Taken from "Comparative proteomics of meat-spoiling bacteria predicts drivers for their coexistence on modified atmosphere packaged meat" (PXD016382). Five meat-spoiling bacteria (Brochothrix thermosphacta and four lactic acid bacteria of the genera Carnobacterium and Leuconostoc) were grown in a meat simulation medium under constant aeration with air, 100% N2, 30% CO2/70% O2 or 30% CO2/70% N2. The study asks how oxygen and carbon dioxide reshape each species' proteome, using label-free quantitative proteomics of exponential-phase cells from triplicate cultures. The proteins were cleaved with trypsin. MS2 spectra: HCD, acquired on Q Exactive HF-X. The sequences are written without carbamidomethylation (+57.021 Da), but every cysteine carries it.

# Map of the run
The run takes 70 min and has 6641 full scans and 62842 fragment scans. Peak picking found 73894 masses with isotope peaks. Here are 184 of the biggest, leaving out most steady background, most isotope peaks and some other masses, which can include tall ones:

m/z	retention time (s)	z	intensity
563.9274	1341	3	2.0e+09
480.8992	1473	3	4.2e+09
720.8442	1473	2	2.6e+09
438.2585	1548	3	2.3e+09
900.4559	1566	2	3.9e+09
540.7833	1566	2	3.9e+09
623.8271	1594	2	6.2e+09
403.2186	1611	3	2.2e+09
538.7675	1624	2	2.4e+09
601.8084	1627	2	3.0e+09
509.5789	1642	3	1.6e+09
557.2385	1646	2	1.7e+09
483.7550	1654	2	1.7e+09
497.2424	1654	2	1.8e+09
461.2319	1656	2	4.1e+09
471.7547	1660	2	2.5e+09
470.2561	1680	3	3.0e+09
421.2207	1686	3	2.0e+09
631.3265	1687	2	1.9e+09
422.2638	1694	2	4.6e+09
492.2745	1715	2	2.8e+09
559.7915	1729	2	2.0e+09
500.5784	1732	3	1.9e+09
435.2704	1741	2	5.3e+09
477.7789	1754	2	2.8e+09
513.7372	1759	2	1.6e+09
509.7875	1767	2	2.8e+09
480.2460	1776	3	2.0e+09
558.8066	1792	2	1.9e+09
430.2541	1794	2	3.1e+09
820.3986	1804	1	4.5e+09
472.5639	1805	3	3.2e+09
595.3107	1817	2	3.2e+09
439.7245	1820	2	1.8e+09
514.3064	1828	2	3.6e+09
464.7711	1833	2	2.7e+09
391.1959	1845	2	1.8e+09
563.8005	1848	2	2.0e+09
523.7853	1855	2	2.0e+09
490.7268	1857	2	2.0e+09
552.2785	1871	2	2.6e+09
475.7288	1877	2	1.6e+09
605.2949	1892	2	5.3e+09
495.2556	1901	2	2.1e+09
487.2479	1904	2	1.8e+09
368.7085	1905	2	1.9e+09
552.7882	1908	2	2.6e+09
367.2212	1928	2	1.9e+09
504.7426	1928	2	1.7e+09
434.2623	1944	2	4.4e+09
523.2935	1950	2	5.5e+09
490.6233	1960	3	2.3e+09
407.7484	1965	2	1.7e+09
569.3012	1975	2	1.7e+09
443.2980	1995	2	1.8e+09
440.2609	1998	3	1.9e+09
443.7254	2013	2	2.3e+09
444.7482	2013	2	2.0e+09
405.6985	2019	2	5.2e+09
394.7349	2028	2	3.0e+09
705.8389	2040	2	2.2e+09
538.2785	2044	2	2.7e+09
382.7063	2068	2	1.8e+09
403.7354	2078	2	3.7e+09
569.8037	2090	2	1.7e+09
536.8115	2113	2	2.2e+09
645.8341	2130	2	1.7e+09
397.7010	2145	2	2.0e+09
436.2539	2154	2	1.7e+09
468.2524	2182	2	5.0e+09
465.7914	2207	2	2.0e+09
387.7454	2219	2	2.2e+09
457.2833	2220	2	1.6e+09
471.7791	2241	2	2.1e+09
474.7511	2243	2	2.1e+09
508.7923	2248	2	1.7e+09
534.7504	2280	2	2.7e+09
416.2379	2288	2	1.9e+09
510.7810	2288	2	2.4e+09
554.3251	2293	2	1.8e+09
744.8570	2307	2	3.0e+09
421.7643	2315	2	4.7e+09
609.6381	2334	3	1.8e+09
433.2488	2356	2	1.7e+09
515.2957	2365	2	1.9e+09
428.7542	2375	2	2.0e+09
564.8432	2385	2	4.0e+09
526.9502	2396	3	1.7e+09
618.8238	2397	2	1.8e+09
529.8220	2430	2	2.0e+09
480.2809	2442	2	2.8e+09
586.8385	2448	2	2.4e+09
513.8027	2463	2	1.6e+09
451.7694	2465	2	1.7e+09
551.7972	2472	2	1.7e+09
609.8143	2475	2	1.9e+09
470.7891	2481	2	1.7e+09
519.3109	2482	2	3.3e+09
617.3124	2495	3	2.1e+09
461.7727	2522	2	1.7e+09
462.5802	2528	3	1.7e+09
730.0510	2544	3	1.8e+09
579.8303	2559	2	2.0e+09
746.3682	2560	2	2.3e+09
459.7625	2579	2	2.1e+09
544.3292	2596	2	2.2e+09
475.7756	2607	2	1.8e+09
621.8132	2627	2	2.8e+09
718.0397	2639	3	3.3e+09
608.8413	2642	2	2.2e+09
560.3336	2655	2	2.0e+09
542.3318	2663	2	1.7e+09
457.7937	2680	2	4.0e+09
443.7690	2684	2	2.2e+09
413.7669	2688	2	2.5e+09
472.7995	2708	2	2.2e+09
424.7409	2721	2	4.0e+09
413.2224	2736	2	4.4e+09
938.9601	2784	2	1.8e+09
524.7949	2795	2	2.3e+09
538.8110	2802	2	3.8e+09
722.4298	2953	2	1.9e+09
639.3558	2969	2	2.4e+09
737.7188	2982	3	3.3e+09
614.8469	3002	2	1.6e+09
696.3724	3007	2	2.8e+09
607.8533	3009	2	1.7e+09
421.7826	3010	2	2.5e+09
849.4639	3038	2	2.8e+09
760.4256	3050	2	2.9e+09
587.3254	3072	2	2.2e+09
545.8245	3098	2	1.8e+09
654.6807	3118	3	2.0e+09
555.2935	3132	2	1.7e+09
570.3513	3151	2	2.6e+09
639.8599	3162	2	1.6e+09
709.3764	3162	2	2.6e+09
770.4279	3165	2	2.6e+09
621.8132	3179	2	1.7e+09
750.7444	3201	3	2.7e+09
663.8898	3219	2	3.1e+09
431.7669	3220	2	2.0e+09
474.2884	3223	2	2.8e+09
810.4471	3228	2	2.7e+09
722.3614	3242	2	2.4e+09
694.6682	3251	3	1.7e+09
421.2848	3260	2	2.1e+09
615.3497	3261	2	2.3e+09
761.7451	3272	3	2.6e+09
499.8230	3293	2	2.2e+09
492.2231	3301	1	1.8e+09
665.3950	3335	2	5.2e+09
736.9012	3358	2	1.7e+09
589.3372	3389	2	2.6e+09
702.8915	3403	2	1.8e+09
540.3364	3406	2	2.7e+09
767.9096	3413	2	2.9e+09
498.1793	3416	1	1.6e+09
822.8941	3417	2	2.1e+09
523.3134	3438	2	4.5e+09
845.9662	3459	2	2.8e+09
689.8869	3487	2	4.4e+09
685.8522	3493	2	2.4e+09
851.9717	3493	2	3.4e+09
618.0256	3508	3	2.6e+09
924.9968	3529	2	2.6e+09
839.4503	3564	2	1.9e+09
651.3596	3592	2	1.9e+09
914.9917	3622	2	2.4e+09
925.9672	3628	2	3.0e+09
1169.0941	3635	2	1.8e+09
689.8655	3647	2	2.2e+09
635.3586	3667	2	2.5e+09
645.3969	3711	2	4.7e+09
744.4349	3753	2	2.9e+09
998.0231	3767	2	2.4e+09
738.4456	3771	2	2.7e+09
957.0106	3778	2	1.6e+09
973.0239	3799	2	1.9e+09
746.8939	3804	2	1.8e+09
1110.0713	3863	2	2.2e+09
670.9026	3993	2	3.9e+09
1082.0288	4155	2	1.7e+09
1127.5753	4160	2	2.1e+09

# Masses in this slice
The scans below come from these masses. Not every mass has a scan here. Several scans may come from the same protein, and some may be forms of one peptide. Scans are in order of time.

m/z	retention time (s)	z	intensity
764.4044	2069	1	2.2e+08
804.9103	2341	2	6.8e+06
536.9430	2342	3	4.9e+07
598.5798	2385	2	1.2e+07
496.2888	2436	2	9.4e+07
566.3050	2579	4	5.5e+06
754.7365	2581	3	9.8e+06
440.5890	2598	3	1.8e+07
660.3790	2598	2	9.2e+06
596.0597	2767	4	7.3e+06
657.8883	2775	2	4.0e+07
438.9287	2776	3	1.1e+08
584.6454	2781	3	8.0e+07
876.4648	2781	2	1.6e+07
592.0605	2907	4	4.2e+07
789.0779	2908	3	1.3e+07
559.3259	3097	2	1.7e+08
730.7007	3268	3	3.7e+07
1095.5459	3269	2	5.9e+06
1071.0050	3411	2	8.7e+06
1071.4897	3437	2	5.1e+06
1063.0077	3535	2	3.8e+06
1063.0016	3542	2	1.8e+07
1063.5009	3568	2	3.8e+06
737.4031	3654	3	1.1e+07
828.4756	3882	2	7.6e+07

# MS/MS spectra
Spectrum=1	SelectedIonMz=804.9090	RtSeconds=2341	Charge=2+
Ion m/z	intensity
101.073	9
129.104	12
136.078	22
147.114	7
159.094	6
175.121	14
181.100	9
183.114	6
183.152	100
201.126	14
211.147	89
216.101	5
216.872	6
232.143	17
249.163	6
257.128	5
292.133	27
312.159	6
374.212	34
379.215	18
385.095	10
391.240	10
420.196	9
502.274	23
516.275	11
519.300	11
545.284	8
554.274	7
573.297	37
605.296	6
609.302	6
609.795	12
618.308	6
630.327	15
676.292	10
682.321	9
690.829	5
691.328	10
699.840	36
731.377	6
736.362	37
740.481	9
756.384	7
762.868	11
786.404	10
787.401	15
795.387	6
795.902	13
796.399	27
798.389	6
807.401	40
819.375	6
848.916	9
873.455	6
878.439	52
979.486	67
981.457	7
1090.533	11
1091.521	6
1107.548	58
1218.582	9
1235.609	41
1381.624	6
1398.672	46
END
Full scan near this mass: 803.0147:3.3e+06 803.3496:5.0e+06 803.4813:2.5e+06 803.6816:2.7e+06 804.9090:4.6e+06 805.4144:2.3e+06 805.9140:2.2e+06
Match: PIYQQTAAYGHFGR (prob. 0.99)
Fragment assignments:
a(2)	183.152
b(2)	211.147
y(9)	979.486
y(10)	1107.548
y(8)	878.439
y(12)	1398.672
y(11)	1235.609
y(7)	807.401
y(6)	736.362
y(5)	573.297
y(12)^2	699.840
b(3)	374.212
prec-17^2	796.399
internal-YQ	292.133
b(4)	502.274
imm Y	136.078
y(3)	379.215
y(2)	232.143
b(5)	630.327
y(1)	175.121
prec-18^2	795.902
y(11)-17^2	609.795
y(4)	516.275
y(12)-17^2	691.328
y(11)-17	1218.582
internal-YQQ	420.196
imm Q	101.073
y(10)^2	554.274
y(13)^2	756.384
y(11)^2	618.308
b(8)	873.455
y(11)-18^2	609.302
b(6)	731.377
internal-QQ	257.128
y(12)-18^2	690.829

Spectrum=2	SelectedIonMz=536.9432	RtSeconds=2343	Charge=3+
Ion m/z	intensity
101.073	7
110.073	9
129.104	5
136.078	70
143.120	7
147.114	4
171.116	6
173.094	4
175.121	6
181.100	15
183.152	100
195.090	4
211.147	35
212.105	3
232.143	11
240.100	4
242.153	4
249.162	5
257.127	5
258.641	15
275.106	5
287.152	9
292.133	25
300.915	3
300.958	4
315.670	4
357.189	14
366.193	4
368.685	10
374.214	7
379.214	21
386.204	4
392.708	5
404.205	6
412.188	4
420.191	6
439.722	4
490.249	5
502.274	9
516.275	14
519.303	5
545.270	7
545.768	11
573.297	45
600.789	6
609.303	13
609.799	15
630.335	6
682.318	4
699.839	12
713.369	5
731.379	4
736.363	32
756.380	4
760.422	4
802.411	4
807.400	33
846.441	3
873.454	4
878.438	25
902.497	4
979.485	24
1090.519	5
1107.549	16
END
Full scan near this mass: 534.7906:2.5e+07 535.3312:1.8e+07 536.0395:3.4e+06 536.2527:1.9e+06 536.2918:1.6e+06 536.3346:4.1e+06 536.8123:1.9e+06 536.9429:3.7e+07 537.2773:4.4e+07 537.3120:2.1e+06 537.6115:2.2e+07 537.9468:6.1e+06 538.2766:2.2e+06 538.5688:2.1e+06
The same neutral mass as scan 1, at another charge and at about the same time. The peaks in common include scan 1's y(5), y(6), y(7), y(8), y(9), y(10), y(12)^2 and y(13)^2.
Match: PIYQQTAAYGHFGR (prob. 0.99)
Fragment assignments:
a(2)	183.152
imm Y	136.078
y(5)	573.297
b(2)	211.147
y(7)	807.400
y(6)	736.363
y(8)	878.438
internal-YQ	292.133
y(9)	979.485
y(3)	379.214
y(10)	1107.549
y(4)^2	258.641
y(11)-17^2	609.799
y(4)	516.275
y(11)-18^2	609.303
y(12)^2	699.839
y(2)	232.143
y(10)-17^2	545.768
y(6)^2	368.685
b(4)	502.274
imm H	110.073
y(5)^2	287.152
imm Q	101.073
y(10)-18^2	545.270
b(3)	374.214
internal-YQQ	420.191
b(5)	630.335
y(7)^2	404.205
y(1)	175.121
b(6)-18	713.369
y(9)^2	490.249
internal-QQ	257.127
y(10)-17	1090.519
b(6)	731.379
b(7)	802.411
b(8)	873.454
y(13)^2	756.380
y(8)^2	439.722
internal-TA	173.094
internal-GH	195.090

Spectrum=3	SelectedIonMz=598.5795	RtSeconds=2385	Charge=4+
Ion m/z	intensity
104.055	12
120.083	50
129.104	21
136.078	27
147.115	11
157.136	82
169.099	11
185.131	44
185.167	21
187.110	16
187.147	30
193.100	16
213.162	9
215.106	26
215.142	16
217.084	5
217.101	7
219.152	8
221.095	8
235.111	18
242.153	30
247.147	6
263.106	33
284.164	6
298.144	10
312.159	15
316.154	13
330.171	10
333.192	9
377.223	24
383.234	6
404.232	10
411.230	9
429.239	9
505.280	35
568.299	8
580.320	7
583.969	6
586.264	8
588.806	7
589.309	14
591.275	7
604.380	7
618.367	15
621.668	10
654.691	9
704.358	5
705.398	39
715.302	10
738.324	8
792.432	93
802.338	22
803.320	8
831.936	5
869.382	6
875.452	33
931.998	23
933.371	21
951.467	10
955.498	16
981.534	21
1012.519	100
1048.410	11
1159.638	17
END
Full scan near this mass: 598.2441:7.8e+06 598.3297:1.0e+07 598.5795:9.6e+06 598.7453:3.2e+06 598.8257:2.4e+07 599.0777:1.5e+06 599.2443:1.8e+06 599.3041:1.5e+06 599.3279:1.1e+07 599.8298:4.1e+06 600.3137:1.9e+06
Match: VDTIVISTQHHPDTEISELKK via the M+1 peak (prob. 0.90)
Fragment assignments:
y(15)^2	875.452
b(2)	215.106
y(16)^2	931.998
y(1)-18	129.104
y(17)^2	981.534
y(10)	1159.638
a(2)	187.110
b(3)	316.154
y(1)	147.115
b(3)-18	298.144
y(16)^3	621.668
b(4)	429.239
y(17)^3	654.691
b(4)-18	411.230
y(5)	604.380
y(10)^2	580.320
y(15)^3	583.969
y(14)^2	831.936

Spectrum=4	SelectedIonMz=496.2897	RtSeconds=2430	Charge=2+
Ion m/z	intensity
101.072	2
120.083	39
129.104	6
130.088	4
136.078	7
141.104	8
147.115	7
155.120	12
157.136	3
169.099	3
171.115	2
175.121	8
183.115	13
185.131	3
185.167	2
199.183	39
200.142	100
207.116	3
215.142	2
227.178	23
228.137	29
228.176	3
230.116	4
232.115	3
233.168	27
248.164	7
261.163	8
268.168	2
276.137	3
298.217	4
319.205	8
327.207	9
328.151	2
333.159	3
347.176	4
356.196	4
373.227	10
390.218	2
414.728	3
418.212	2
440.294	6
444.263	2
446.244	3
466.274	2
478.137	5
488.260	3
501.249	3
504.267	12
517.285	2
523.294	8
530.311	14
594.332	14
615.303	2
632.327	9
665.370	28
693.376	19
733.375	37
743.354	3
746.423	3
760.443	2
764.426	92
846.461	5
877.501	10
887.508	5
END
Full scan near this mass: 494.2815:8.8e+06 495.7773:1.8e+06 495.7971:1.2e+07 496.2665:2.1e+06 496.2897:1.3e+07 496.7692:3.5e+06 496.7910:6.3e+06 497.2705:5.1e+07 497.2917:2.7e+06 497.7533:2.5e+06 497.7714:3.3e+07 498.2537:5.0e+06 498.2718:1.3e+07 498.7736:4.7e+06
Match: NIVAAGFATK (prob. 0.99)
Fragment assignments:
a(2)	200.142
imm F	120.083
b(2)	228.137
y(7)	665.370
y(6)	594.332
b(3)	327.207
y(5)	523.294
y(3)	319.205
y(2)	248.164
y(1)	147.115
y(1)-18	129.104
internal-AAGF	347.176
y(1)-17	130.088
y(8)-18	746.423
internal-AGF	276.137
y(4)	466.274
internal-VA	171.115
Likely also present: FLTQMPTR (2+), giving y(1) 175.121, b(2) 261.163, y(3) 373.227, y(4) 504.267, y(5) 632.327, y(6) 733.375, y(7) 846.461

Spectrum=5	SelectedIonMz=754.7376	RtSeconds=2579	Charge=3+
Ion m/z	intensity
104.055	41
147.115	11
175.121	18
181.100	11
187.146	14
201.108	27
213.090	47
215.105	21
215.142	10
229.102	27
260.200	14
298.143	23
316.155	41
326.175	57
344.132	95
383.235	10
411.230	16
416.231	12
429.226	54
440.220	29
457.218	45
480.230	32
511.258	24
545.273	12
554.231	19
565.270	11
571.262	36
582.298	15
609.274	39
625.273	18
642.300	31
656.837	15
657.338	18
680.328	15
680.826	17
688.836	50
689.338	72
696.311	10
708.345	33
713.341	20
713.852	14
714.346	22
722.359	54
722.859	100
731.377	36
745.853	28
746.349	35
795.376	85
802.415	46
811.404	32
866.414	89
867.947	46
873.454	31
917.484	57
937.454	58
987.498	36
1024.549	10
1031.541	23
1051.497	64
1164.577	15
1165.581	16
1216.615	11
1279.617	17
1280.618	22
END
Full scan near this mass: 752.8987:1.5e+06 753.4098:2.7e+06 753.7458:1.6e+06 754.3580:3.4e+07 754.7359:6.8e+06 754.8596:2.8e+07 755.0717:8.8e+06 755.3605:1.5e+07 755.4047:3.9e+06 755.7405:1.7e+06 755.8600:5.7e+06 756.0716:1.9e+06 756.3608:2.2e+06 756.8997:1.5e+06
Match: VDTIVISTQHHPDTEISELK (prob. 0.99)
Fragment assignments:
y(16)^2	917.484
y(15)^2	867.947
b(3)	316.155
y(14)^2	811.404
b(3)-18	298.143
y(9)	1031.541
b(2)	215.105
b(4)-18	411.230
y(2)	260.200
y(1)	147.115
y(18)^2	1024.549
Likely also present: MPDLNAASVESAM(+15.99)R (2+), giving y(1) 175.121, b(2) 229.102, b(3) 344.132, b(4) 457.218, y(4) 480.230, b(5) 571.262, y(5) 609.274, b(6) 642.300, y(6) 708.345, b(7) 713.341, y(7) 795.376, y(8) 866.414, y(9) 937.454, y(10) 1051.497, y(11) 1164.577, y(12) 1279.617

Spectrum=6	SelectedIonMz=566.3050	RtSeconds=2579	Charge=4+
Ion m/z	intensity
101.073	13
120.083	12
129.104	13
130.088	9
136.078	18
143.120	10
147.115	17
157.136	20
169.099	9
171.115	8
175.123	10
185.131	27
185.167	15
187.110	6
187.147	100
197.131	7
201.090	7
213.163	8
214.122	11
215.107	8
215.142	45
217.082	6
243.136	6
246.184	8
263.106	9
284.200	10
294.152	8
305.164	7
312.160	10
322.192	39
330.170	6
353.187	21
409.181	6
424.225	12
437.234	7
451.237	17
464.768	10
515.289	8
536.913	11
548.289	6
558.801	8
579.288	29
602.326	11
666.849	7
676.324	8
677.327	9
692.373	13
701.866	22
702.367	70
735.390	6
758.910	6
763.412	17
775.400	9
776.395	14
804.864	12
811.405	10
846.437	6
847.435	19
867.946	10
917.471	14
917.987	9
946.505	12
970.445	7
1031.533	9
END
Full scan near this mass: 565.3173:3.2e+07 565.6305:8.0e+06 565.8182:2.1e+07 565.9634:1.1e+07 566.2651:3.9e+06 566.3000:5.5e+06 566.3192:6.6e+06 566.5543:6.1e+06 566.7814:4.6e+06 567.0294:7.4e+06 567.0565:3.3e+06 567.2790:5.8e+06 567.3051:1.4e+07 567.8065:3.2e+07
Same neutral mass as scan 5, in a different charge state and at about the same time. Shared peaks include scan 5's b(2), y(1), y(9), y(14)^2, y(15)^2 and y(16)^2.
Match: VDTIVISTQHHPDTEISELK (prob. 0.90)
Fragment assignments:
y(1)	147.115
y(16)^2	917.471
y(1)-18	129.104
imm Q	101.073
y(14)^2	811.405
y(15)^2	867.946
y(1)-17	130.088
y(9)	1031.533
b(2)	215.107
a(2)	187.110

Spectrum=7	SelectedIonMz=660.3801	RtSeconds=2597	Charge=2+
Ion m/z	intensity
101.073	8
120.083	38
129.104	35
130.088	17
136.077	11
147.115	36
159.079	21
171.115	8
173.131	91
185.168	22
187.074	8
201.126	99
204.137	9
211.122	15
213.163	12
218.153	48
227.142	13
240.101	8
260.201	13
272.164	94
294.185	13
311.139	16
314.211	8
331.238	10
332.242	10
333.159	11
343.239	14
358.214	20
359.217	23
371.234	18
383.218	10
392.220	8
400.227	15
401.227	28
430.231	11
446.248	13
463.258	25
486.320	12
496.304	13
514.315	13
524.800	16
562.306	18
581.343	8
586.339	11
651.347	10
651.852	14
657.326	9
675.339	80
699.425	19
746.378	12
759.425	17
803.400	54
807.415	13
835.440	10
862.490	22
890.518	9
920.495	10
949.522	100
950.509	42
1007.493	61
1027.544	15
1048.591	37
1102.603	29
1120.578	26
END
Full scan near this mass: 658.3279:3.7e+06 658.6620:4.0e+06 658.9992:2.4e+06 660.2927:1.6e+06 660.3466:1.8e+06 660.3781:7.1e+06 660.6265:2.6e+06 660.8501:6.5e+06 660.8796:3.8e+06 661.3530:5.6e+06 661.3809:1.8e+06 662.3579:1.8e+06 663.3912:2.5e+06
Match: TGLVSYLRPDAK (prob. 0.99)
Fragment assignments:
y(8)	949.522
y(2)-17	201.126
b(3)	272.164
y(2)	218.153
y(9)	1048.591
y(1)	147.115
y(1)-18	129.104
b(10)	1102.603
y(7)	862.490
internal-LV-28	185.168
b(2)	159.079
y(6)	699.425
b(4)	371.234
y(1)-17	130.088
y(9)^2	524.800
a(4)	343.239
internal-LV	213.163
imm Y	136.077
y(4)	430.231
y(5)	586.339
b(8)	890.518
internal-DA	187.074
y(10)^2	581.343
internal-GL	171.115

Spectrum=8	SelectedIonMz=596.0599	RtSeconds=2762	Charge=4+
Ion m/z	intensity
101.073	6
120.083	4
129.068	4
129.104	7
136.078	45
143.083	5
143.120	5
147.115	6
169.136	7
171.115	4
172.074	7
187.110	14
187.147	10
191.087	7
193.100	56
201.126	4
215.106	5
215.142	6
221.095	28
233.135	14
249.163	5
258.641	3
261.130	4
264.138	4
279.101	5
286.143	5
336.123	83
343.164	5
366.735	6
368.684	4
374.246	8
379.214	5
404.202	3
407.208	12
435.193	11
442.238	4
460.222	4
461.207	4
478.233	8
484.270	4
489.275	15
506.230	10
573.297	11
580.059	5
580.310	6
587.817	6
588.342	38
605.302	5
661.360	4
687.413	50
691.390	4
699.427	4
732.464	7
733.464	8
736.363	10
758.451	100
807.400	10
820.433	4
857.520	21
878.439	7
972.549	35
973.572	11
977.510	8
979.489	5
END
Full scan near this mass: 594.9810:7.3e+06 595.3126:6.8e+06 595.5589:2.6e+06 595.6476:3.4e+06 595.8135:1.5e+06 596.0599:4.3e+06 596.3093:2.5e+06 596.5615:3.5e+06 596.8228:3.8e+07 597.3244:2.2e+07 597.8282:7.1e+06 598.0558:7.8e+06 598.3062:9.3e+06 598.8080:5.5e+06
Against scan 2, the neutral mass is about 772.40 Da heavier. Shared peaks include scan 2's y(4)^2, y(5), y(6), y(6)^2, y(7), y(7)^2, y(8) and y(9).
Match: M(+15.99)LDLQRPIYQQTAAYGHFGR (prob. 0.90)
Fragment assignments:
imm Y	136.078
a(2)	233.135
y(5)	573.297
y(6)	736.363
y(7)	807.400
y(8)	878.439
imm Q	101.073
prec-64^4 iso1	580.310
prec-64^4	580.059
y(9)	979.489
y(3)	379.214
y(6)^2	368.684
b(2)	261.130
imm F	120.083
y(7)^2	404.202
y(4)^2	258.641
Likely also present: GYDVAVVDNLK (2+), giving y(1) 147.115, b(2) 221.095, b(3) 336.123, y(3) 374.246, b(4) 435.193, y(4) 489.275, b(5) 506.230, y(5) 588.342, b(6) 605.302, y(6) 687.413, y(7) 758.451, y(8) 857.520, y(9) 972.549

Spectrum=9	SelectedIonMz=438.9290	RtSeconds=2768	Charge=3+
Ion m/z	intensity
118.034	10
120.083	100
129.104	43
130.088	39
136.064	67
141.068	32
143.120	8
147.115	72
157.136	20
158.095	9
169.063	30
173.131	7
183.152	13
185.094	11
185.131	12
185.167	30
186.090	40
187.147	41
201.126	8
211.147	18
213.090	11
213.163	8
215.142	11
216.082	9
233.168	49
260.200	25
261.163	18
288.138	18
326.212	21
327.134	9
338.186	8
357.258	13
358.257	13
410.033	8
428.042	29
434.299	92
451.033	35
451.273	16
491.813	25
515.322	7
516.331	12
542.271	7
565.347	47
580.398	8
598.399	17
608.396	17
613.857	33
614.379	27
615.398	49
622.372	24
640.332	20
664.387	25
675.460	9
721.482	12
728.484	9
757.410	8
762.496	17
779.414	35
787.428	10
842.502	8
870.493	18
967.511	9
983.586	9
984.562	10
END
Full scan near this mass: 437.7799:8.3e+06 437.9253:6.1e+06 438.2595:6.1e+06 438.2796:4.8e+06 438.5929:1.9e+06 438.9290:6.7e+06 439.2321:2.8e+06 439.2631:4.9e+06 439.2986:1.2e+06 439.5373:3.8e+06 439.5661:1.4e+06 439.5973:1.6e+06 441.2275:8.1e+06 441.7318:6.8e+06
Match: ANFDLRPAGIIK (prob. 0.99)
Fragment assignments:
imm F	120.083
y(8)^2	434.299
y(1)	147.115
y(10)^2	565.347
y(1)-18	129.104
y(3)^2	187.147
b(2)	186.090
y(1)-17	130.088
y(11)-17^2	613.857
b(2)-17	169.063
y(9)^2	491.813
y(2)	260.200
y(11)^2	622.372
y(6)	598.399
a(2)	158.095

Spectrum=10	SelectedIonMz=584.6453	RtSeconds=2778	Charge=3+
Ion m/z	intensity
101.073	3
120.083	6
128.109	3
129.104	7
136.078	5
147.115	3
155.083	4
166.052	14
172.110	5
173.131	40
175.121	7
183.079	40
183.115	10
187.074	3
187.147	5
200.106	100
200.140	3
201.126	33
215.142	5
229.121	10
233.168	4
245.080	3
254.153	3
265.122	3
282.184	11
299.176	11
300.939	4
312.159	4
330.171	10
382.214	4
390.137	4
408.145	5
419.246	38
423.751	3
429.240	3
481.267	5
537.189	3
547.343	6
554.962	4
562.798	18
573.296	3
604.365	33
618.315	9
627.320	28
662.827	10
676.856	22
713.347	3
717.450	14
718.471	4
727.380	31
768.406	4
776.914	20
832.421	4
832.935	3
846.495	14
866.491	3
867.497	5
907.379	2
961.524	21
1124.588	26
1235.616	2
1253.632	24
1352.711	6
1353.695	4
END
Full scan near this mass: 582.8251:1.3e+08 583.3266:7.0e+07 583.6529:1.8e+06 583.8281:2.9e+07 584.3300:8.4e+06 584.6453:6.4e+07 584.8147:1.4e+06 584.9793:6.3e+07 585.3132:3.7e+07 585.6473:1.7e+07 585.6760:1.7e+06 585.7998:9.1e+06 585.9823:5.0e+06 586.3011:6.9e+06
Match: AQVTVEYDELGKPFR (prob. 0.99)
Fragment assignments:
b(2)	200.106
b(2)-17	183.079
internal-VT-28	173.131
y(3)	419.246
internal-VT	201.126
y(5)	604.365
y(12)^2	727.380
y(10)^2	627.320
y(9)	1124.588
y(10)	1253.632
y(11)^2	676.856
y(8)	961.524
y(13)^2	776.914
y(9)^2	562.798
y(6)	717.450
y(7)	846.495
b(3)	299.176
internal-TVE	330.171
internal-VT-18	183.115
internal-VE	229.121
y(10)-18^2	618.315
y(1)	175.121
y(4)	547.343
imm F	120.083
y(11)	1352.711
imm Y	136.078
a(2)	172.110
y(8)^2	481.267
internal-EYD	408.145
internal-TVE-18	312.159
b(4)-18	382.214
internal-EYD-18	390.137
y(13)-17^2	768.406
y(7)^2	423.751
internal-DE	245.080
internal-VTVE	429.240
internal-EYDE	537.189
imm Q	101.073
y(10)-18	1235.616

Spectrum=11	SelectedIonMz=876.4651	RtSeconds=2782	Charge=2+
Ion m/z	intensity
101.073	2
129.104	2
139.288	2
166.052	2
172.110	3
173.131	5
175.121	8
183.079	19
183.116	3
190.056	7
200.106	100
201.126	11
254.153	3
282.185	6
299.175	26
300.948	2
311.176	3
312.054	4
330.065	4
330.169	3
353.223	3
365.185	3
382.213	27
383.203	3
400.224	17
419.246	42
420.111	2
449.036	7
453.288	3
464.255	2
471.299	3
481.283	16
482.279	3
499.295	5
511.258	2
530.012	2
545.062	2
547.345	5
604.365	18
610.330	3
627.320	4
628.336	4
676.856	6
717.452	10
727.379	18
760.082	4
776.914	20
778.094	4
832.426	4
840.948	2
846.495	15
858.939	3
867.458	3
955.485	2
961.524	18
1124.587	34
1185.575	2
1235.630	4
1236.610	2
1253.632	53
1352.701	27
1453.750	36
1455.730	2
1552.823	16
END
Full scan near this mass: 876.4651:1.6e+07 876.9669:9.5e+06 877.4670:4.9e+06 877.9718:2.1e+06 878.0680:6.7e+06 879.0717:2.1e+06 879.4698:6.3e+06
The same neutral mass as scan 10, in a different charge state and at about the same time. The peaks in common include that scan's y(8), y(9), y(10), y(10)^2, y(11), y(11)^2, y(12)^2 and y(13)^2.
Match: AQVTVEYDELGKPFR (prob. 0.99)
Fragment assignments:
b(2)	200.106
y(10)	1253.632
y(3)	419.246
y(12)	1453.750
y(9)	1124.587
b(4)-18	382.213
y(11)	1352.701
b(3)	299.175
y(13)^2	776.914
b(2)-17	183.079
y(12)^2	727.379
y(8)	961.524
y(5)	604.365
b(4)	400.224
y(13)	1552.823
b(5)-18	481.283
y(7)	846.495
internal-VT	201.126
y(6)	717.452
y(1)	175.121
y(11)^2	676.856
internal-VT-28	173.131
y(4)	547.345
b(5)	499.295
y(10)-18	1235.630
b(6)	628.336
y(10)^2	627.320
y(14)-17^2	832.426
prec-18^2	867.458
internal-VT-18	183.116
b(6)-18	610.330
a(2)	172.110
a(5)	471.299
internal-TVE	330.169
y(10)-17	1236.610
imm Q	101.073
y(14)^2	840.948

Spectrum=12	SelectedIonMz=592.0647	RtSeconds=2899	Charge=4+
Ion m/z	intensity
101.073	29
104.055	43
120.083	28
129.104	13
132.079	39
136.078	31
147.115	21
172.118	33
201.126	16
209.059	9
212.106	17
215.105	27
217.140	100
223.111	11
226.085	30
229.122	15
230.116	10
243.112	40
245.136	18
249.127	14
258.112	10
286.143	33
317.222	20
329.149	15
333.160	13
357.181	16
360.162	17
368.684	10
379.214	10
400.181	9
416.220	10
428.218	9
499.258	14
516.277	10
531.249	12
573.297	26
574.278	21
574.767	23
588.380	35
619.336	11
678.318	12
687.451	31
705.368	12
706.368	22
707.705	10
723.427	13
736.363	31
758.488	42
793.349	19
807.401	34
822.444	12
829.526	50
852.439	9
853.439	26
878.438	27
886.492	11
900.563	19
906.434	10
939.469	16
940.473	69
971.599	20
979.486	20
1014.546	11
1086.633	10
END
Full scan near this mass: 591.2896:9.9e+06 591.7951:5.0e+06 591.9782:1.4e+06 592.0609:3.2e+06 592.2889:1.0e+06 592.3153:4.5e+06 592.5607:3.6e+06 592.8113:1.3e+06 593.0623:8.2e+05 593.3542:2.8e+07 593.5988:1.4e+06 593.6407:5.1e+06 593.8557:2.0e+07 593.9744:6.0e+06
Compared with scan 8, the neutral mass is about 15.98 Da lighter. Shared peaks include scan 8's y(3), y(5), y(6), y(6)^2, y(7), y(8) and y(9).
Match: MLDLQRPIYQQTAAYGHFGR (prob. 0.90)
Fragment assignments:
a(2)	217.140
imm M	104.055
y(7)	807.401
imm Y	136.078
y(6)	736.363
imm Q	101.073
imm F	120.083
y(8)	878.438
y(5)	573.297
y(9)	979.486
b(2)	245.136
b(3)	360.162
internal-DLQ	357.181
y(4)	516.277
y(3)	379.214
y(6)^2	368.684
y(18)^3	707.705
Likely also present: NQSFSWDGLK (2+), giving y(1) 147.115, b(2) 243.112, y(3) 317.222, y(6) 705.368, y(7) 852.439, y(8) 939.469

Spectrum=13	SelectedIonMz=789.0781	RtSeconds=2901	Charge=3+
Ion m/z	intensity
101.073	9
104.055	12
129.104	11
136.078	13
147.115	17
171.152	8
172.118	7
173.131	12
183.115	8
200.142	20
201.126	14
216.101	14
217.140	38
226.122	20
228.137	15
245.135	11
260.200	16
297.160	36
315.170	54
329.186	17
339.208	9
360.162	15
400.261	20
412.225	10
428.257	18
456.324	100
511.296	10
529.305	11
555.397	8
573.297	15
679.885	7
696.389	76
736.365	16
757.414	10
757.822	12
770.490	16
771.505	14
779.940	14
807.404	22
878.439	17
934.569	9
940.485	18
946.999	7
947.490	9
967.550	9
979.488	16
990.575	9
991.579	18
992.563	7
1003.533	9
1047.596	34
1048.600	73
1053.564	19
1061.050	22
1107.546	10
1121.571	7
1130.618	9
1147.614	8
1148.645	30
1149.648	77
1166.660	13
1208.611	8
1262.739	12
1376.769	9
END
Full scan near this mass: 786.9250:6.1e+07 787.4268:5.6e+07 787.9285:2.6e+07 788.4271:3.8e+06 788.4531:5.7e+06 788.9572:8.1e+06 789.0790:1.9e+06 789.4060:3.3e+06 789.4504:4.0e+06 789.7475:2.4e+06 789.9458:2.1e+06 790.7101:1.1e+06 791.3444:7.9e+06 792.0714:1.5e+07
The same neutral mass as scan 12, in a different charge state and at about the same time. Shared peaks include that scan's b(2), b(3), y(5), y(6), y(7), y(8) and y(9).
Match: MLDLQRPIYQQTAAYGHFGR (prob. 0.99)
Fragment assignments:
a(2)	217.140
y(7)	807.404
y(18)^2	1061.050
y(8)	878.439
y(9)	979.488
y(6)	736.365
b(3)	360.162
y(5)	573.297
imm Y	136.078
imm M	104.055
b(2)	245.135
y(10)	1107.546
b(6)	757.414
b(9)	1130.618
b(8)	967.550
imm Q	101.073
y(17)^2	1003.533
y(16)^2	946.999

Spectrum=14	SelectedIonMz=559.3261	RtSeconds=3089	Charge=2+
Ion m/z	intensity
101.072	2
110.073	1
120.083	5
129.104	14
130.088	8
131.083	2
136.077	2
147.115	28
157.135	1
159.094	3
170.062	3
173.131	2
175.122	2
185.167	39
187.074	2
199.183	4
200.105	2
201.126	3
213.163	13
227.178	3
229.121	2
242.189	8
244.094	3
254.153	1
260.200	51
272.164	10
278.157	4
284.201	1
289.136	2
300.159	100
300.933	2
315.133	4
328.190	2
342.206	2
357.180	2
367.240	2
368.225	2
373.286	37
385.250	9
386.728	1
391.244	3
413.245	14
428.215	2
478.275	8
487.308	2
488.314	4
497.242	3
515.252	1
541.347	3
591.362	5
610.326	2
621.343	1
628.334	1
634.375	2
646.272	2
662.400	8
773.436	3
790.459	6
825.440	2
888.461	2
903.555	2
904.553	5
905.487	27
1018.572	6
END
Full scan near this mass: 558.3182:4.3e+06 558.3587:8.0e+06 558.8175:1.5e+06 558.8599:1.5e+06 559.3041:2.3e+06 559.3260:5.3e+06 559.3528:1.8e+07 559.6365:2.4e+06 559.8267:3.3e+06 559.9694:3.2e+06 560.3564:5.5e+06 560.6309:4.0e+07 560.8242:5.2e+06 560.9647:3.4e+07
Match: VLDQALSLMK (prob. 0.99)
Fragment assignments:
a(2)	185.167
y(1)	147.115
y(8)	905.487
y(1)-18	129.104
b(2)	213.163
internal-ALS	272.164
internal-ALSL	385.250
y(1)-17	130.088
y(6)	662.400
y(4)	478.275
y(9)	1018.572
y(7)	790.459
y(5)	591.362
internal-DQA	315.133
y(2)	278.157
y(7)-17	773.436
y(3)	391.244
b(3)	328.190
imm Q	101.072
internal-LDQ	357.180
y(8)-17	888.461
internal-ALS-18	254.153
y(7)-18^2	386.728

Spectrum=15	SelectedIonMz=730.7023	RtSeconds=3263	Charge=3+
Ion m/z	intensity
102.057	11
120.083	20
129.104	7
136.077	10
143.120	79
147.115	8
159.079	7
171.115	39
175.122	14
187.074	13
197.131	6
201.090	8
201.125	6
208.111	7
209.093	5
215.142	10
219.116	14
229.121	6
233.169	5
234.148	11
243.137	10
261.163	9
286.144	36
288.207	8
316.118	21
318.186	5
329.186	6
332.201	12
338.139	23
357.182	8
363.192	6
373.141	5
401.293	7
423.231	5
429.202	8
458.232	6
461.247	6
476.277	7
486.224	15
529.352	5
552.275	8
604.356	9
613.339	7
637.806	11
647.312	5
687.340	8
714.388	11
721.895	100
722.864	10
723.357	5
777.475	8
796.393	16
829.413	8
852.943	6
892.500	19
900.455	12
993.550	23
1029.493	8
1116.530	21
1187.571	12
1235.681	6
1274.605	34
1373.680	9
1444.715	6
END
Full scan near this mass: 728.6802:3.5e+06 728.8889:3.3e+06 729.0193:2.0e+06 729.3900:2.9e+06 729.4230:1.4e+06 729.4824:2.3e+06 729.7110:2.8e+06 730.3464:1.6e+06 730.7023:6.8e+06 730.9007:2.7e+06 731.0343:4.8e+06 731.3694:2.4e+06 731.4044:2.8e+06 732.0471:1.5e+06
Match: GLDAEIFAVSASEADTHLESK (prob. 0.99)
Fragment assignments:
a(2)	143.120
b(2)	171.115
b(3)	286.144
y(12)	1274.605
y(10)	1116.530
internal-DAE	316.118
imm F	120.083
y(15)^2	796.393
b(5)	486.224
internal-FA	219.116
internal-DA	187.074
y(11)	1187.571
y(8)	900.455
internal-IFA	332.201
y(12)^2	637.806
y(2)	234.148
imm E	102.057
y(6)	714.388
y(14)^2	722.864
internal-EI	243.137
internal-EI-28	215.142
internal-IF	261.163
y(13)	1373.680
y(7)	829.413
internal-AE	201.090
internal-LDAE	429.202
y(1)	147.115
y(9)	1029.493
b(4)	357.182
y(13)^2	687.340
y(1)-18	129.104
internal-SA	159.079
y(5)	613.339
y(4)	476.277
a(5)	458.232
y(16)^2	852.943
internal-AEIF	461.247
internal-LD-28	201.125
internal-LD	229.121
y(3)	363.192
y(14)	1444.715
a(4)	329.186
internal-IF-28	233.169
internal-FAV	318.186

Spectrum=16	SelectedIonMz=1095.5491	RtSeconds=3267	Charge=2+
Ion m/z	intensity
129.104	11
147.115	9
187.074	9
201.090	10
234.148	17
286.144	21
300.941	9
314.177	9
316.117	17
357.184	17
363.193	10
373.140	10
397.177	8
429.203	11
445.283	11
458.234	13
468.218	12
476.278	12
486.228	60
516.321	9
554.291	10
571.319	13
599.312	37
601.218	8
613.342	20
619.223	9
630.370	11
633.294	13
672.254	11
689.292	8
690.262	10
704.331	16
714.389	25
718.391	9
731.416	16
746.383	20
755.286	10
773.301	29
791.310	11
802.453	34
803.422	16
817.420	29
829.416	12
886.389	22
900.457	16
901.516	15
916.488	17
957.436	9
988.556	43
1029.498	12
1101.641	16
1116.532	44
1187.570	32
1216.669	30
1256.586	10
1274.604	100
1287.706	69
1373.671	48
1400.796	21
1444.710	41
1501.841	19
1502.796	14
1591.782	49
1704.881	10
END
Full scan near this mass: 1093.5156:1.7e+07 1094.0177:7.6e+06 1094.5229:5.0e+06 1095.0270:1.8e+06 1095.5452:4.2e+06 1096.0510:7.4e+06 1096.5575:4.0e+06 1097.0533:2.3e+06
The same neutral mass as scan 15, in a different charge state and at about the same time. Shared peaks include that scan's y(7), y(8), y(9), y(10), y(11), y(12), y(13) and y(14).
Match: GLDAEIFAVSASEADTHLESK (prob. 0.99)
Fragment assignments:
y(12)	1274.604
b(5)	486.228
y(15)	1591.782
y(13)	1373.671
y(10)	1116.532
y(14)	1444.710
b(6)	599.312
y(11)	1187.570
b(8)	817.420
y(6)	714.389
b(3)	286.144
b(7)	746.383
y(5)	613.342
y(2)	234.148
internal-DAE	316.117
b(4)	357.184
b(9)	916.488
y(8)	900.457
a(5)	458.234
a(6)	571.319
y(4)	476.278
y(9)	1029.498
y(7)	829.416
b(5)-18	468.218
internal-LDAE	429.203
y(1)-18	129.104
y(16)	1704.881
y(3)	363.193
y(12)-18	1256.586
internal-AE	201.090
y(1)	147.115
internal-DA	187.074
internal-AEI	314.177
a(7)	718.391

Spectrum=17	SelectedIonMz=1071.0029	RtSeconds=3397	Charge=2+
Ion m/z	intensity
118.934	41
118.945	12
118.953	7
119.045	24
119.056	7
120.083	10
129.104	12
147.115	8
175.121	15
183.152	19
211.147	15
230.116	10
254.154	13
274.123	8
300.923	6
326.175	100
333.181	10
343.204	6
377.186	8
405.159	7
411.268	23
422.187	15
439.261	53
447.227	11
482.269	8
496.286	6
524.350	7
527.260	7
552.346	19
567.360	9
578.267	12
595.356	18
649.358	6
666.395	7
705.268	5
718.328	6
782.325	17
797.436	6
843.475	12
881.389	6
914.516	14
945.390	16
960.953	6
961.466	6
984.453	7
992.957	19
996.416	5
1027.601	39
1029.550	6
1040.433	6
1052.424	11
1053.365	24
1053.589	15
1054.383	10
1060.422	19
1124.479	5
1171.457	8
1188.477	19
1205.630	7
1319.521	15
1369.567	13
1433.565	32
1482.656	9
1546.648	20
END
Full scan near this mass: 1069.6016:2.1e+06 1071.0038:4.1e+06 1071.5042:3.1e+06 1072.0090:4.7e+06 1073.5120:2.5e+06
Match: GVPLDIINMQDYGM(+15.99)MNGEK (prob. 0.95)
Fragment assignments:
internal-PLD	326.175
internal-PLDI	439.261
y(12)	1433.565
y(13)	1546.648
y(17)^2	992.957
y(9)	1060.422
internal-PLDII	552.346
y(10)	1188.477
b(6)	595.356
y(7)	782.325
y(8)	945.390
y(11)	1319.521
b(3)	254.154
y(12)-64	1369.567
a(2)	129.104
y(5)	578.267
y(4)	447.227
y(3)	333.181
y(13)-64	1482.656
a(6)	567.360
b(5)	482.269
y(1)	147.115
y(10)-17	1171.457
internal-PLDIIN	666.395
y(17)-17^2	984.453
y(7)-64	718.328
y(17)-64^2	960.953
y(8)-64	881.389
y(9)-64	996.416
y(10)-64	1124.479

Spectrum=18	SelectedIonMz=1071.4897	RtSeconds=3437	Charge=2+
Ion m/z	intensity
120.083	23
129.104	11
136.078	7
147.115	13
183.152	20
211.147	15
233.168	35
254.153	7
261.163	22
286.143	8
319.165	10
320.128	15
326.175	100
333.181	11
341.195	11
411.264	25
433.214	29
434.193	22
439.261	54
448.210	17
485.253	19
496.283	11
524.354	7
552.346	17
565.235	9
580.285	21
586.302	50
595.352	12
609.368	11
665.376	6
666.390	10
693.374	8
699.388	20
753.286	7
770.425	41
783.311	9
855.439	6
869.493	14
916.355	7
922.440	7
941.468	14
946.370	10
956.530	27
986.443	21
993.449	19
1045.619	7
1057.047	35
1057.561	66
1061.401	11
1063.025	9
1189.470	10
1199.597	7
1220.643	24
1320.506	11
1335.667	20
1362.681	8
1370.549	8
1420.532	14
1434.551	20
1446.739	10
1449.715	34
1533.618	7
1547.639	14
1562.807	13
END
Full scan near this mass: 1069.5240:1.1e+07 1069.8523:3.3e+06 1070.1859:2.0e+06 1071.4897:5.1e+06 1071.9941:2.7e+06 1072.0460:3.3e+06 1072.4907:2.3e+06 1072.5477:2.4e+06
Against scan 17, this peptide measures about 0.97 Da heavier. Recurring here: scan 17's b(3), b(6), y(1) and y(3). Shifted by that mass: that scan's y(4) to 448.210, y(7) to 783.311, y(8) to 946.370, y(9) to 1061.401, y(10) to 1189.470.
Match: GVPLDIINMQDYGMM(+15.99)N(+0.98)GEK (prob. 0.50); alternatively GVPLDIINMQDYGM(+15.99)MN(+0.98)GEK (prob. 0.45)
Localization is not certain.
Fragment assignments for the leading candidate:
y(12)	1434.551
y(17)^2	993.449
y(4)	448.210
y(13)	1547.639
y(1)	147.115
b(6)	595.352
y(9)	1061.401
a(2)	129.104
y(3)	333.181
y(11)	1320.506
y(10)	1189.470
y(8)	946.370
y(7)	783.311
y(12)-64	1370.549
imm Y	136.078
b(3)	254.153

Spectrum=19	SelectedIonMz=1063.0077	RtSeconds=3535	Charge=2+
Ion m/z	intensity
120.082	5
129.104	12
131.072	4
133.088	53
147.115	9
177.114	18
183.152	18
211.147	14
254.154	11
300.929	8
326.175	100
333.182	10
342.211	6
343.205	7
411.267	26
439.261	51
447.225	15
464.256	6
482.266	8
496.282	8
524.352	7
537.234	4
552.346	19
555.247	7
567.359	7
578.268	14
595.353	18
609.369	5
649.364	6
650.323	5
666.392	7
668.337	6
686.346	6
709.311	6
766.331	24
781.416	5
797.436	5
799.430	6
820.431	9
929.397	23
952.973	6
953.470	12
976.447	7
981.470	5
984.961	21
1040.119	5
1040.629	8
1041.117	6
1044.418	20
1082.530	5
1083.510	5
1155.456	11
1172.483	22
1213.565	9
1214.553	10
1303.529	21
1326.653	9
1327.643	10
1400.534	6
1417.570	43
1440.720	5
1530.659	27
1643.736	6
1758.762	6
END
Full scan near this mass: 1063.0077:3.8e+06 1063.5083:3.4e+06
Relative to scan 17, this peptide measures about 15.99 Da lighter. Recurring here: scan 17's b(3), b(5), b(6), y(1), y(3), y(4) and y(5). Moved by the same mass: that scan's y(7) to 766.331, y(8) to 929.397, y(9) to 1044.418, y(10) to 1172.483, y(11) to 1303.529.
Match: GVPLDIINMQDYGMMNGEK (prob. 0.99)
Fragment assignments:
internal-PLD	326.175
internal-PLDI	439.261
y(12)	1417.570
y(13)	1530.659
y(7)	766.331
y(8)	929.397
y(10)	1172.483
y(11)	1303.529
y(17)^2	984.961
y(9)	1044.418
internal-PLDII	552.346
b(6)	595.353
y(4)	447.225
y(5)	578.268
a(2)	129.104
b(3)	254.154
y(10)-17	1155.456
y(3)	333.182
y(1)	147.115
b(5)	482.266
y(17)-17^2	976.447
a(6)	567.359
internal-PLDIIN	666.392
b(5)-18	464.256
y(14)	1643.736
y(15)	1758.762
y(6)	709.311
y(12)-17	1400.534
Likely also present: EGIGDTLIIMTGNSTFAEQK (2+), giving b(7) 686.346, b(8) 799.430, y(9) 981.470, y(10) 1082.530, y(11) 1213.565, y(12) 1326.653

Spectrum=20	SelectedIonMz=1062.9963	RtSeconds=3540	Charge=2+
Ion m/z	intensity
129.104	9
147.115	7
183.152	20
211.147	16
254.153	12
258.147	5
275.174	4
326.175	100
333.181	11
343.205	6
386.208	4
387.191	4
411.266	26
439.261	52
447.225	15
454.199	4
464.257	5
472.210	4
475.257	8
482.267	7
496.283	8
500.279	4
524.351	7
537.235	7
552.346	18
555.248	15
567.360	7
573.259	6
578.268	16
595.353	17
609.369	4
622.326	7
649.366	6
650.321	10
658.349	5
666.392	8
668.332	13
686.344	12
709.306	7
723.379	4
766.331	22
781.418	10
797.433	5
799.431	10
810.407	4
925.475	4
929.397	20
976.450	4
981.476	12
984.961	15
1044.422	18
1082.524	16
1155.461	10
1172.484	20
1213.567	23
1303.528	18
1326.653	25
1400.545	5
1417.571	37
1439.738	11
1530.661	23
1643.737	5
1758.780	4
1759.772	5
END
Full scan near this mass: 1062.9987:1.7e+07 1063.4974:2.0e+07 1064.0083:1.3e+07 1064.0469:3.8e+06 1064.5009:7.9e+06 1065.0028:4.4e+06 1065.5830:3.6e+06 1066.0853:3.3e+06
The same precursor as scan 19 and at about the same time. The peaks in common include that scan's y(9), y(10), y(11), y(12), y(13), y(14), y(15) and y(17)^2.
Match: GVPLDIINMQDYGMMNGEK (prob. 0.90)
Fragment assignments:
internal-PLD	326.175
internal-PLDI	439.261
y(12)	1417.571
y(13)	1530.661
y(7)	766.331
y(10)	1172.484
y(8)	929.397
internal-PLDII	552.346
y(11)	1303.528
y(9)	1044.422
b(6)	595.353
y(5)	578.268
y(4)	447.225
y(17)^2	984.961
b(3)	254.153
y(3)	333.181
y(10)-17	1155.461
a(2)	129.104
internal-PLDIIN	666.392
b(5)	482.267
y(1)	147.115
a(6)	567.360
y(6)	709.306
y(12)-17	1400.545
y(15) iso1	1759.772
b(5)-18	464.257
y(2)-18	258.147
y(14)	1643.737
y(15)	1758.780
y(17)-17^2	976.450
Likely also present: EGIGDTLIIMTGNSTFAEQK (2+), giving y(2) 275.174, b(5) 472.210, y(4) 475.257, b(6) 573.259, y(5) 622.326, b(7) 686.344, y(6) 723.379, b(8) 799.431, y(7) 810.407, y(9) 981.476, y(10) 1082.524, y(11) 1213.567, y(12) 1326.653, y(13) 1439.738

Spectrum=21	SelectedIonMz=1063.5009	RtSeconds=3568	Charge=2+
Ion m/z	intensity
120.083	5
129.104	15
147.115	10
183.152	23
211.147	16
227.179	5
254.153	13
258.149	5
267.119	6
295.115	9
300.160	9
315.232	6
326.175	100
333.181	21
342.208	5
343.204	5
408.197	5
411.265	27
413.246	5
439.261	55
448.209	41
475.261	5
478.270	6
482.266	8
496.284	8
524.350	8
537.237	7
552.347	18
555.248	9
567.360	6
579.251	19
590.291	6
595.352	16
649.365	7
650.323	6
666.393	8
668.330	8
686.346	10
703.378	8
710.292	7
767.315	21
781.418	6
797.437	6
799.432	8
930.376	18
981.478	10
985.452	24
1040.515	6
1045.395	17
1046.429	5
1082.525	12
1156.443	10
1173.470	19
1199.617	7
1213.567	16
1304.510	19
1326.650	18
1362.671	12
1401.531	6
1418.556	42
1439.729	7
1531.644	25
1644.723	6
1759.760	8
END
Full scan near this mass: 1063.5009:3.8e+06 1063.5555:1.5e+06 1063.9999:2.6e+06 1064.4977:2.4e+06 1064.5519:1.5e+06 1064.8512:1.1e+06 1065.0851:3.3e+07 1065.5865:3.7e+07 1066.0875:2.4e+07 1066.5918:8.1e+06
Against scan 19, the neutral mass is about 0.99 Da heavier. Shared peaks include scan 19's b(3), b(5), b(6), y(1) and y(3). Moved by the same mass: scan 19's y(4) to 448.209, y(5) to 579.251, y(6) to 710.292, y(7) to 767.315, y(8) to 930.376.
Match: GVPLDIINMQDYGMMN(+0.98)GEK (prob. 0.99)
Fragment assignments:
internal-PLD	326.175
internal-PLDI	439.261
y(12)	1418.556
y(4)	448.209
y(13)	1531.644
y(17)^2	985.452
internal-PL-28	183.152
y(3)	333.181
y(7)	767.315
y(11)	1304.510
y(5)	579.251
y(10)	1173.470
internal-PLDII	552.347
y(8)	930.376
b(6)	595.352
internal-PL	211.147
a(2)	129.104
b(3)	254.153
y(10)-17	1156.443
y(1)	147.115
internal-PLDIIN	666.393
y(15)	1759.760
b(5)	482.266
y(6)	710.292
a(6)	567.360
y(12)-17	1401.531
y(14)	1644.723
y(2)-18	258.149
internal-LDI	342.208
internal-II	227.179

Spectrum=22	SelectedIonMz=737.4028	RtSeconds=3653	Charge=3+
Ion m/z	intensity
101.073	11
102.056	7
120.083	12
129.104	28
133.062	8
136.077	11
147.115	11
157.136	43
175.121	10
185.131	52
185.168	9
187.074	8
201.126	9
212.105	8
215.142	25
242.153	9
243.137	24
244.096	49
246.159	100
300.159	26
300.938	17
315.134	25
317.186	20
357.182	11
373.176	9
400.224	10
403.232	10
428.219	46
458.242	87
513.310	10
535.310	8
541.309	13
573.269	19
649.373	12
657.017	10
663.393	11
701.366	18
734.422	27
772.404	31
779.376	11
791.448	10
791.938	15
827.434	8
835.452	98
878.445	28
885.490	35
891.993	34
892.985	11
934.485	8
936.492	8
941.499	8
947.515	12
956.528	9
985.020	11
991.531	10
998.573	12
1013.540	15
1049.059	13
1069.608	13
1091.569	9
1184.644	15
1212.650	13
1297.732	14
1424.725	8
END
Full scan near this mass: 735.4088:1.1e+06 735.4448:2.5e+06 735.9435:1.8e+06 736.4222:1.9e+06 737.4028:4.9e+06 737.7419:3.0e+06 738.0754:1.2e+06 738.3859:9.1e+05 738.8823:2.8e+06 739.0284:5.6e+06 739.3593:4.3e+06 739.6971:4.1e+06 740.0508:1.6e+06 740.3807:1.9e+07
Match: IADQISDGILDAILAKDPDAR (prob. 0.99)
Fragment assignments:
y(2)	246.159
y(16)^2	835.452
y(4)	458.242
b(2)	185.131
internal-DQ	244.096
b(4)	428.219
a(2)	157.136
y(8)	885.490
y(17)^2	891.993
y(7)	772.404
y(14)^2	734.422
b(3)	300.159
internal-ADQ	315.134
y(5)	573.269
y(6)	701.366
y(15)^2	791.938
y(19)^2	1013.540
y(11)	1184.644
y(12)	1297.732
y(10)	1069.608
y(20)^2	1049.059
b(5)	541.309
y(18)-17^2	947.515
y(12)^2	649.373
y(9)	998.573
internal-DQI	357.182
imm Q	101.073
a(5)	513.310
a(4)	400.224
y(1)	175.121
internal-IS	201.126
internal-QI	242.153
internal-ISDG	373.176
internal-AD	187.074
y(10)^2	535.310

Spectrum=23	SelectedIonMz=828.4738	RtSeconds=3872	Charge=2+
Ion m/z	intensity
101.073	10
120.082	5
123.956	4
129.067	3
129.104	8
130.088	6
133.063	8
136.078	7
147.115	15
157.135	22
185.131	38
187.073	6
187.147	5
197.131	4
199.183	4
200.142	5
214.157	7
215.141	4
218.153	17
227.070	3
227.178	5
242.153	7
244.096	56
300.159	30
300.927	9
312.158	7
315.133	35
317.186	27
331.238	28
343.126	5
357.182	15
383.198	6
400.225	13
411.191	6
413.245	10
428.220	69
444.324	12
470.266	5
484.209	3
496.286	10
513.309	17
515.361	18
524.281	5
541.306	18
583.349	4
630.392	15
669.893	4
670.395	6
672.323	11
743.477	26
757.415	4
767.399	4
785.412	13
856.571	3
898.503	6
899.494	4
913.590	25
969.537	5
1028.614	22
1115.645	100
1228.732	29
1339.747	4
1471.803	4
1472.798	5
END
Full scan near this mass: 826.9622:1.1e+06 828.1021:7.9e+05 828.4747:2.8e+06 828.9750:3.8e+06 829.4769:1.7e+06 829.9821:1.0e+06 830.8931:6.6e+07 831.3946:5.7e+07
Relative to scan 22, this peptide measures about 554.25 Da lighter. The peaks in common include scan 22's b(2), b(3), b(4) and b(5). Shifted by that mass: scan 22's y(6) to 147.115 (y(1) here), y(7) to 218.153 (y(2) here), y(8) to 331.238 (y(3) here), y(9) to 444.324 (y(4) here), y(10) to 515.361 (y(5) here).
Match: IADQISDGILDAILAK (prob. 0.99)
Fragment assignments:
y(11)	1115.645
b(4)	428.220
internal-DQ	244.096
b(2)	185.131
internal-ADQ	315.133
b(3)	300.159
y(12)	1228.732
y(3)	331.238
y(7)	743.477
y(9)	913.590
a(2)	157.135
y(10)	1028.614
b(5)	541.306
y(5)	515.361
y(2)	218.153
a(5)	513.309
internal-DQI	357.182
y(1)	147.115
y(6)	630.392
a(4)	400.225
y(4)	444.324
imm Q	101.073
internal-ILDA	413.245
y(1)-18	129.104
internal-QI-28	214.157
internal-QI	242.153
b(4)-17	411.191
y(1)-17	130.088
internal-AD	187.073
b(5)-17	524.281
internal-IL	227.178
y(2)-18	200.142
internal-IL-28	199.183
y(13)-18^2	669.893

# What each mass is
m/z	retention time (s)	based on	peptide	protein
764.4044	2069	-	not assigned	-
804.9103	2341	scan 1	PIYQQTAAYGHFGR	metK
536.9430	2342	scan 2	PIYQQTAAYGHFGR	metK
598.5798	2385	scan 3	VDTIVISTQHHPDTEISELKK via the M+1 peak	metK
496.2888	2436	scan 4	NIVAAGFATK	metK
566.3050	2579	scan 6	VDTIVISTQHHPDTEISELK	metK
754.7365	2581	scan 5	VDTIVISTQHHPDTEISELK	metK
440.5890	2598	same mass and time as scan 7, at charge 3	TGLVSYLRPDAK	metK
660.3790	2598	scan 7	TGLVSYLRPDAK	metK
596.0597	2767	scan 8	M(+15.99)LDLQRPIYQQTAAYGHFGR	metK
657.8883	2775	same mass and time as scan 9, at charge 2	ANFDLRPAGIIK	metK
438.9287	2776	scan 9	ANFDLRPAGIIK	metK
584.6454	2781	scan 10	AQVTVEYDELGKPFR	metK
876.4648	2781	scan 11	AQVTVEYDELGKPFR	metK
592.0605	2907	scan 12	MLDLQRPIYQQTAAYGHFGR	metK
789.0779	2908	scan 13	MLDLQRPIYQQTAAYGHFGR	metK
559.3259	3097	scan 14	VLDQALSLMK	PTS sugar transporter subunit IIB (A0AAW9JYT5)
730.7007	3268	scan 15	GLDAEIFAVSASEADTHLESK	PTS sugar transporter subunit IIB (A0AAW9JYT5)
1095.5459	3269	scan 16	GLDAEIFAVSASEADTHLESK	PTS sugar transporter subunit IIB (A0AAW9JYT5)
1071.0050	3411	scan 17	GVPLDIINMQDYGM(+15.99)MNGEK	PTS sugar transporter subunit IIB (A0AAW9JYT5)
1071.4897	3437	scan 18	GVPLDIINMQDYGMM(+15.99)N(+0.98)GEK (site uncertain)	PTS sugar transporter subunit IIB (A0AAW9JYT5)
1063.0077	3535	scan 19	GVPLDIINMQDYGMMNGEK	PTS sugar transporter subunit IIB (A0AAW9JYT5)
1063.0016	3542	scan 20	GVPLDIINMQDYGMMNGEK	PTS sugar transporter subunit IIB (A0AAW9JYT5)
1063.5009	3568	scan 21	GVPLDIINMQDYGMMN(+0.98)GEK	PTS sugar transporter subunit IIB (A0AAW9JYT5)
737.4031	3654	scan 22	IADQISDGILDAILAKDPDAR	metK
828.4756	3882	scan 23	IADQISDGILDAILAK	metK

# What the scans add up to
- Scans 1, 2, 3, 4, 5, 6, 7, 8, 9, 10, 11, 12, 13, 22 and 23: 10 peptides of S-adenosylmethionine synthase (metK, A0AAW9K2M7). These scans cover residues 20-40, 165-212, 296-305 and 343-374 of its 396 residues.
- Scans 14, 15, 16, 17, 18, 19, 20 and 21: 3 peptides of PTS sugar transporter subunit IIB (RAK27_08300, A0AAW9JYT5). These scans cover residues 31-51 and 77-105 of its 105 residues.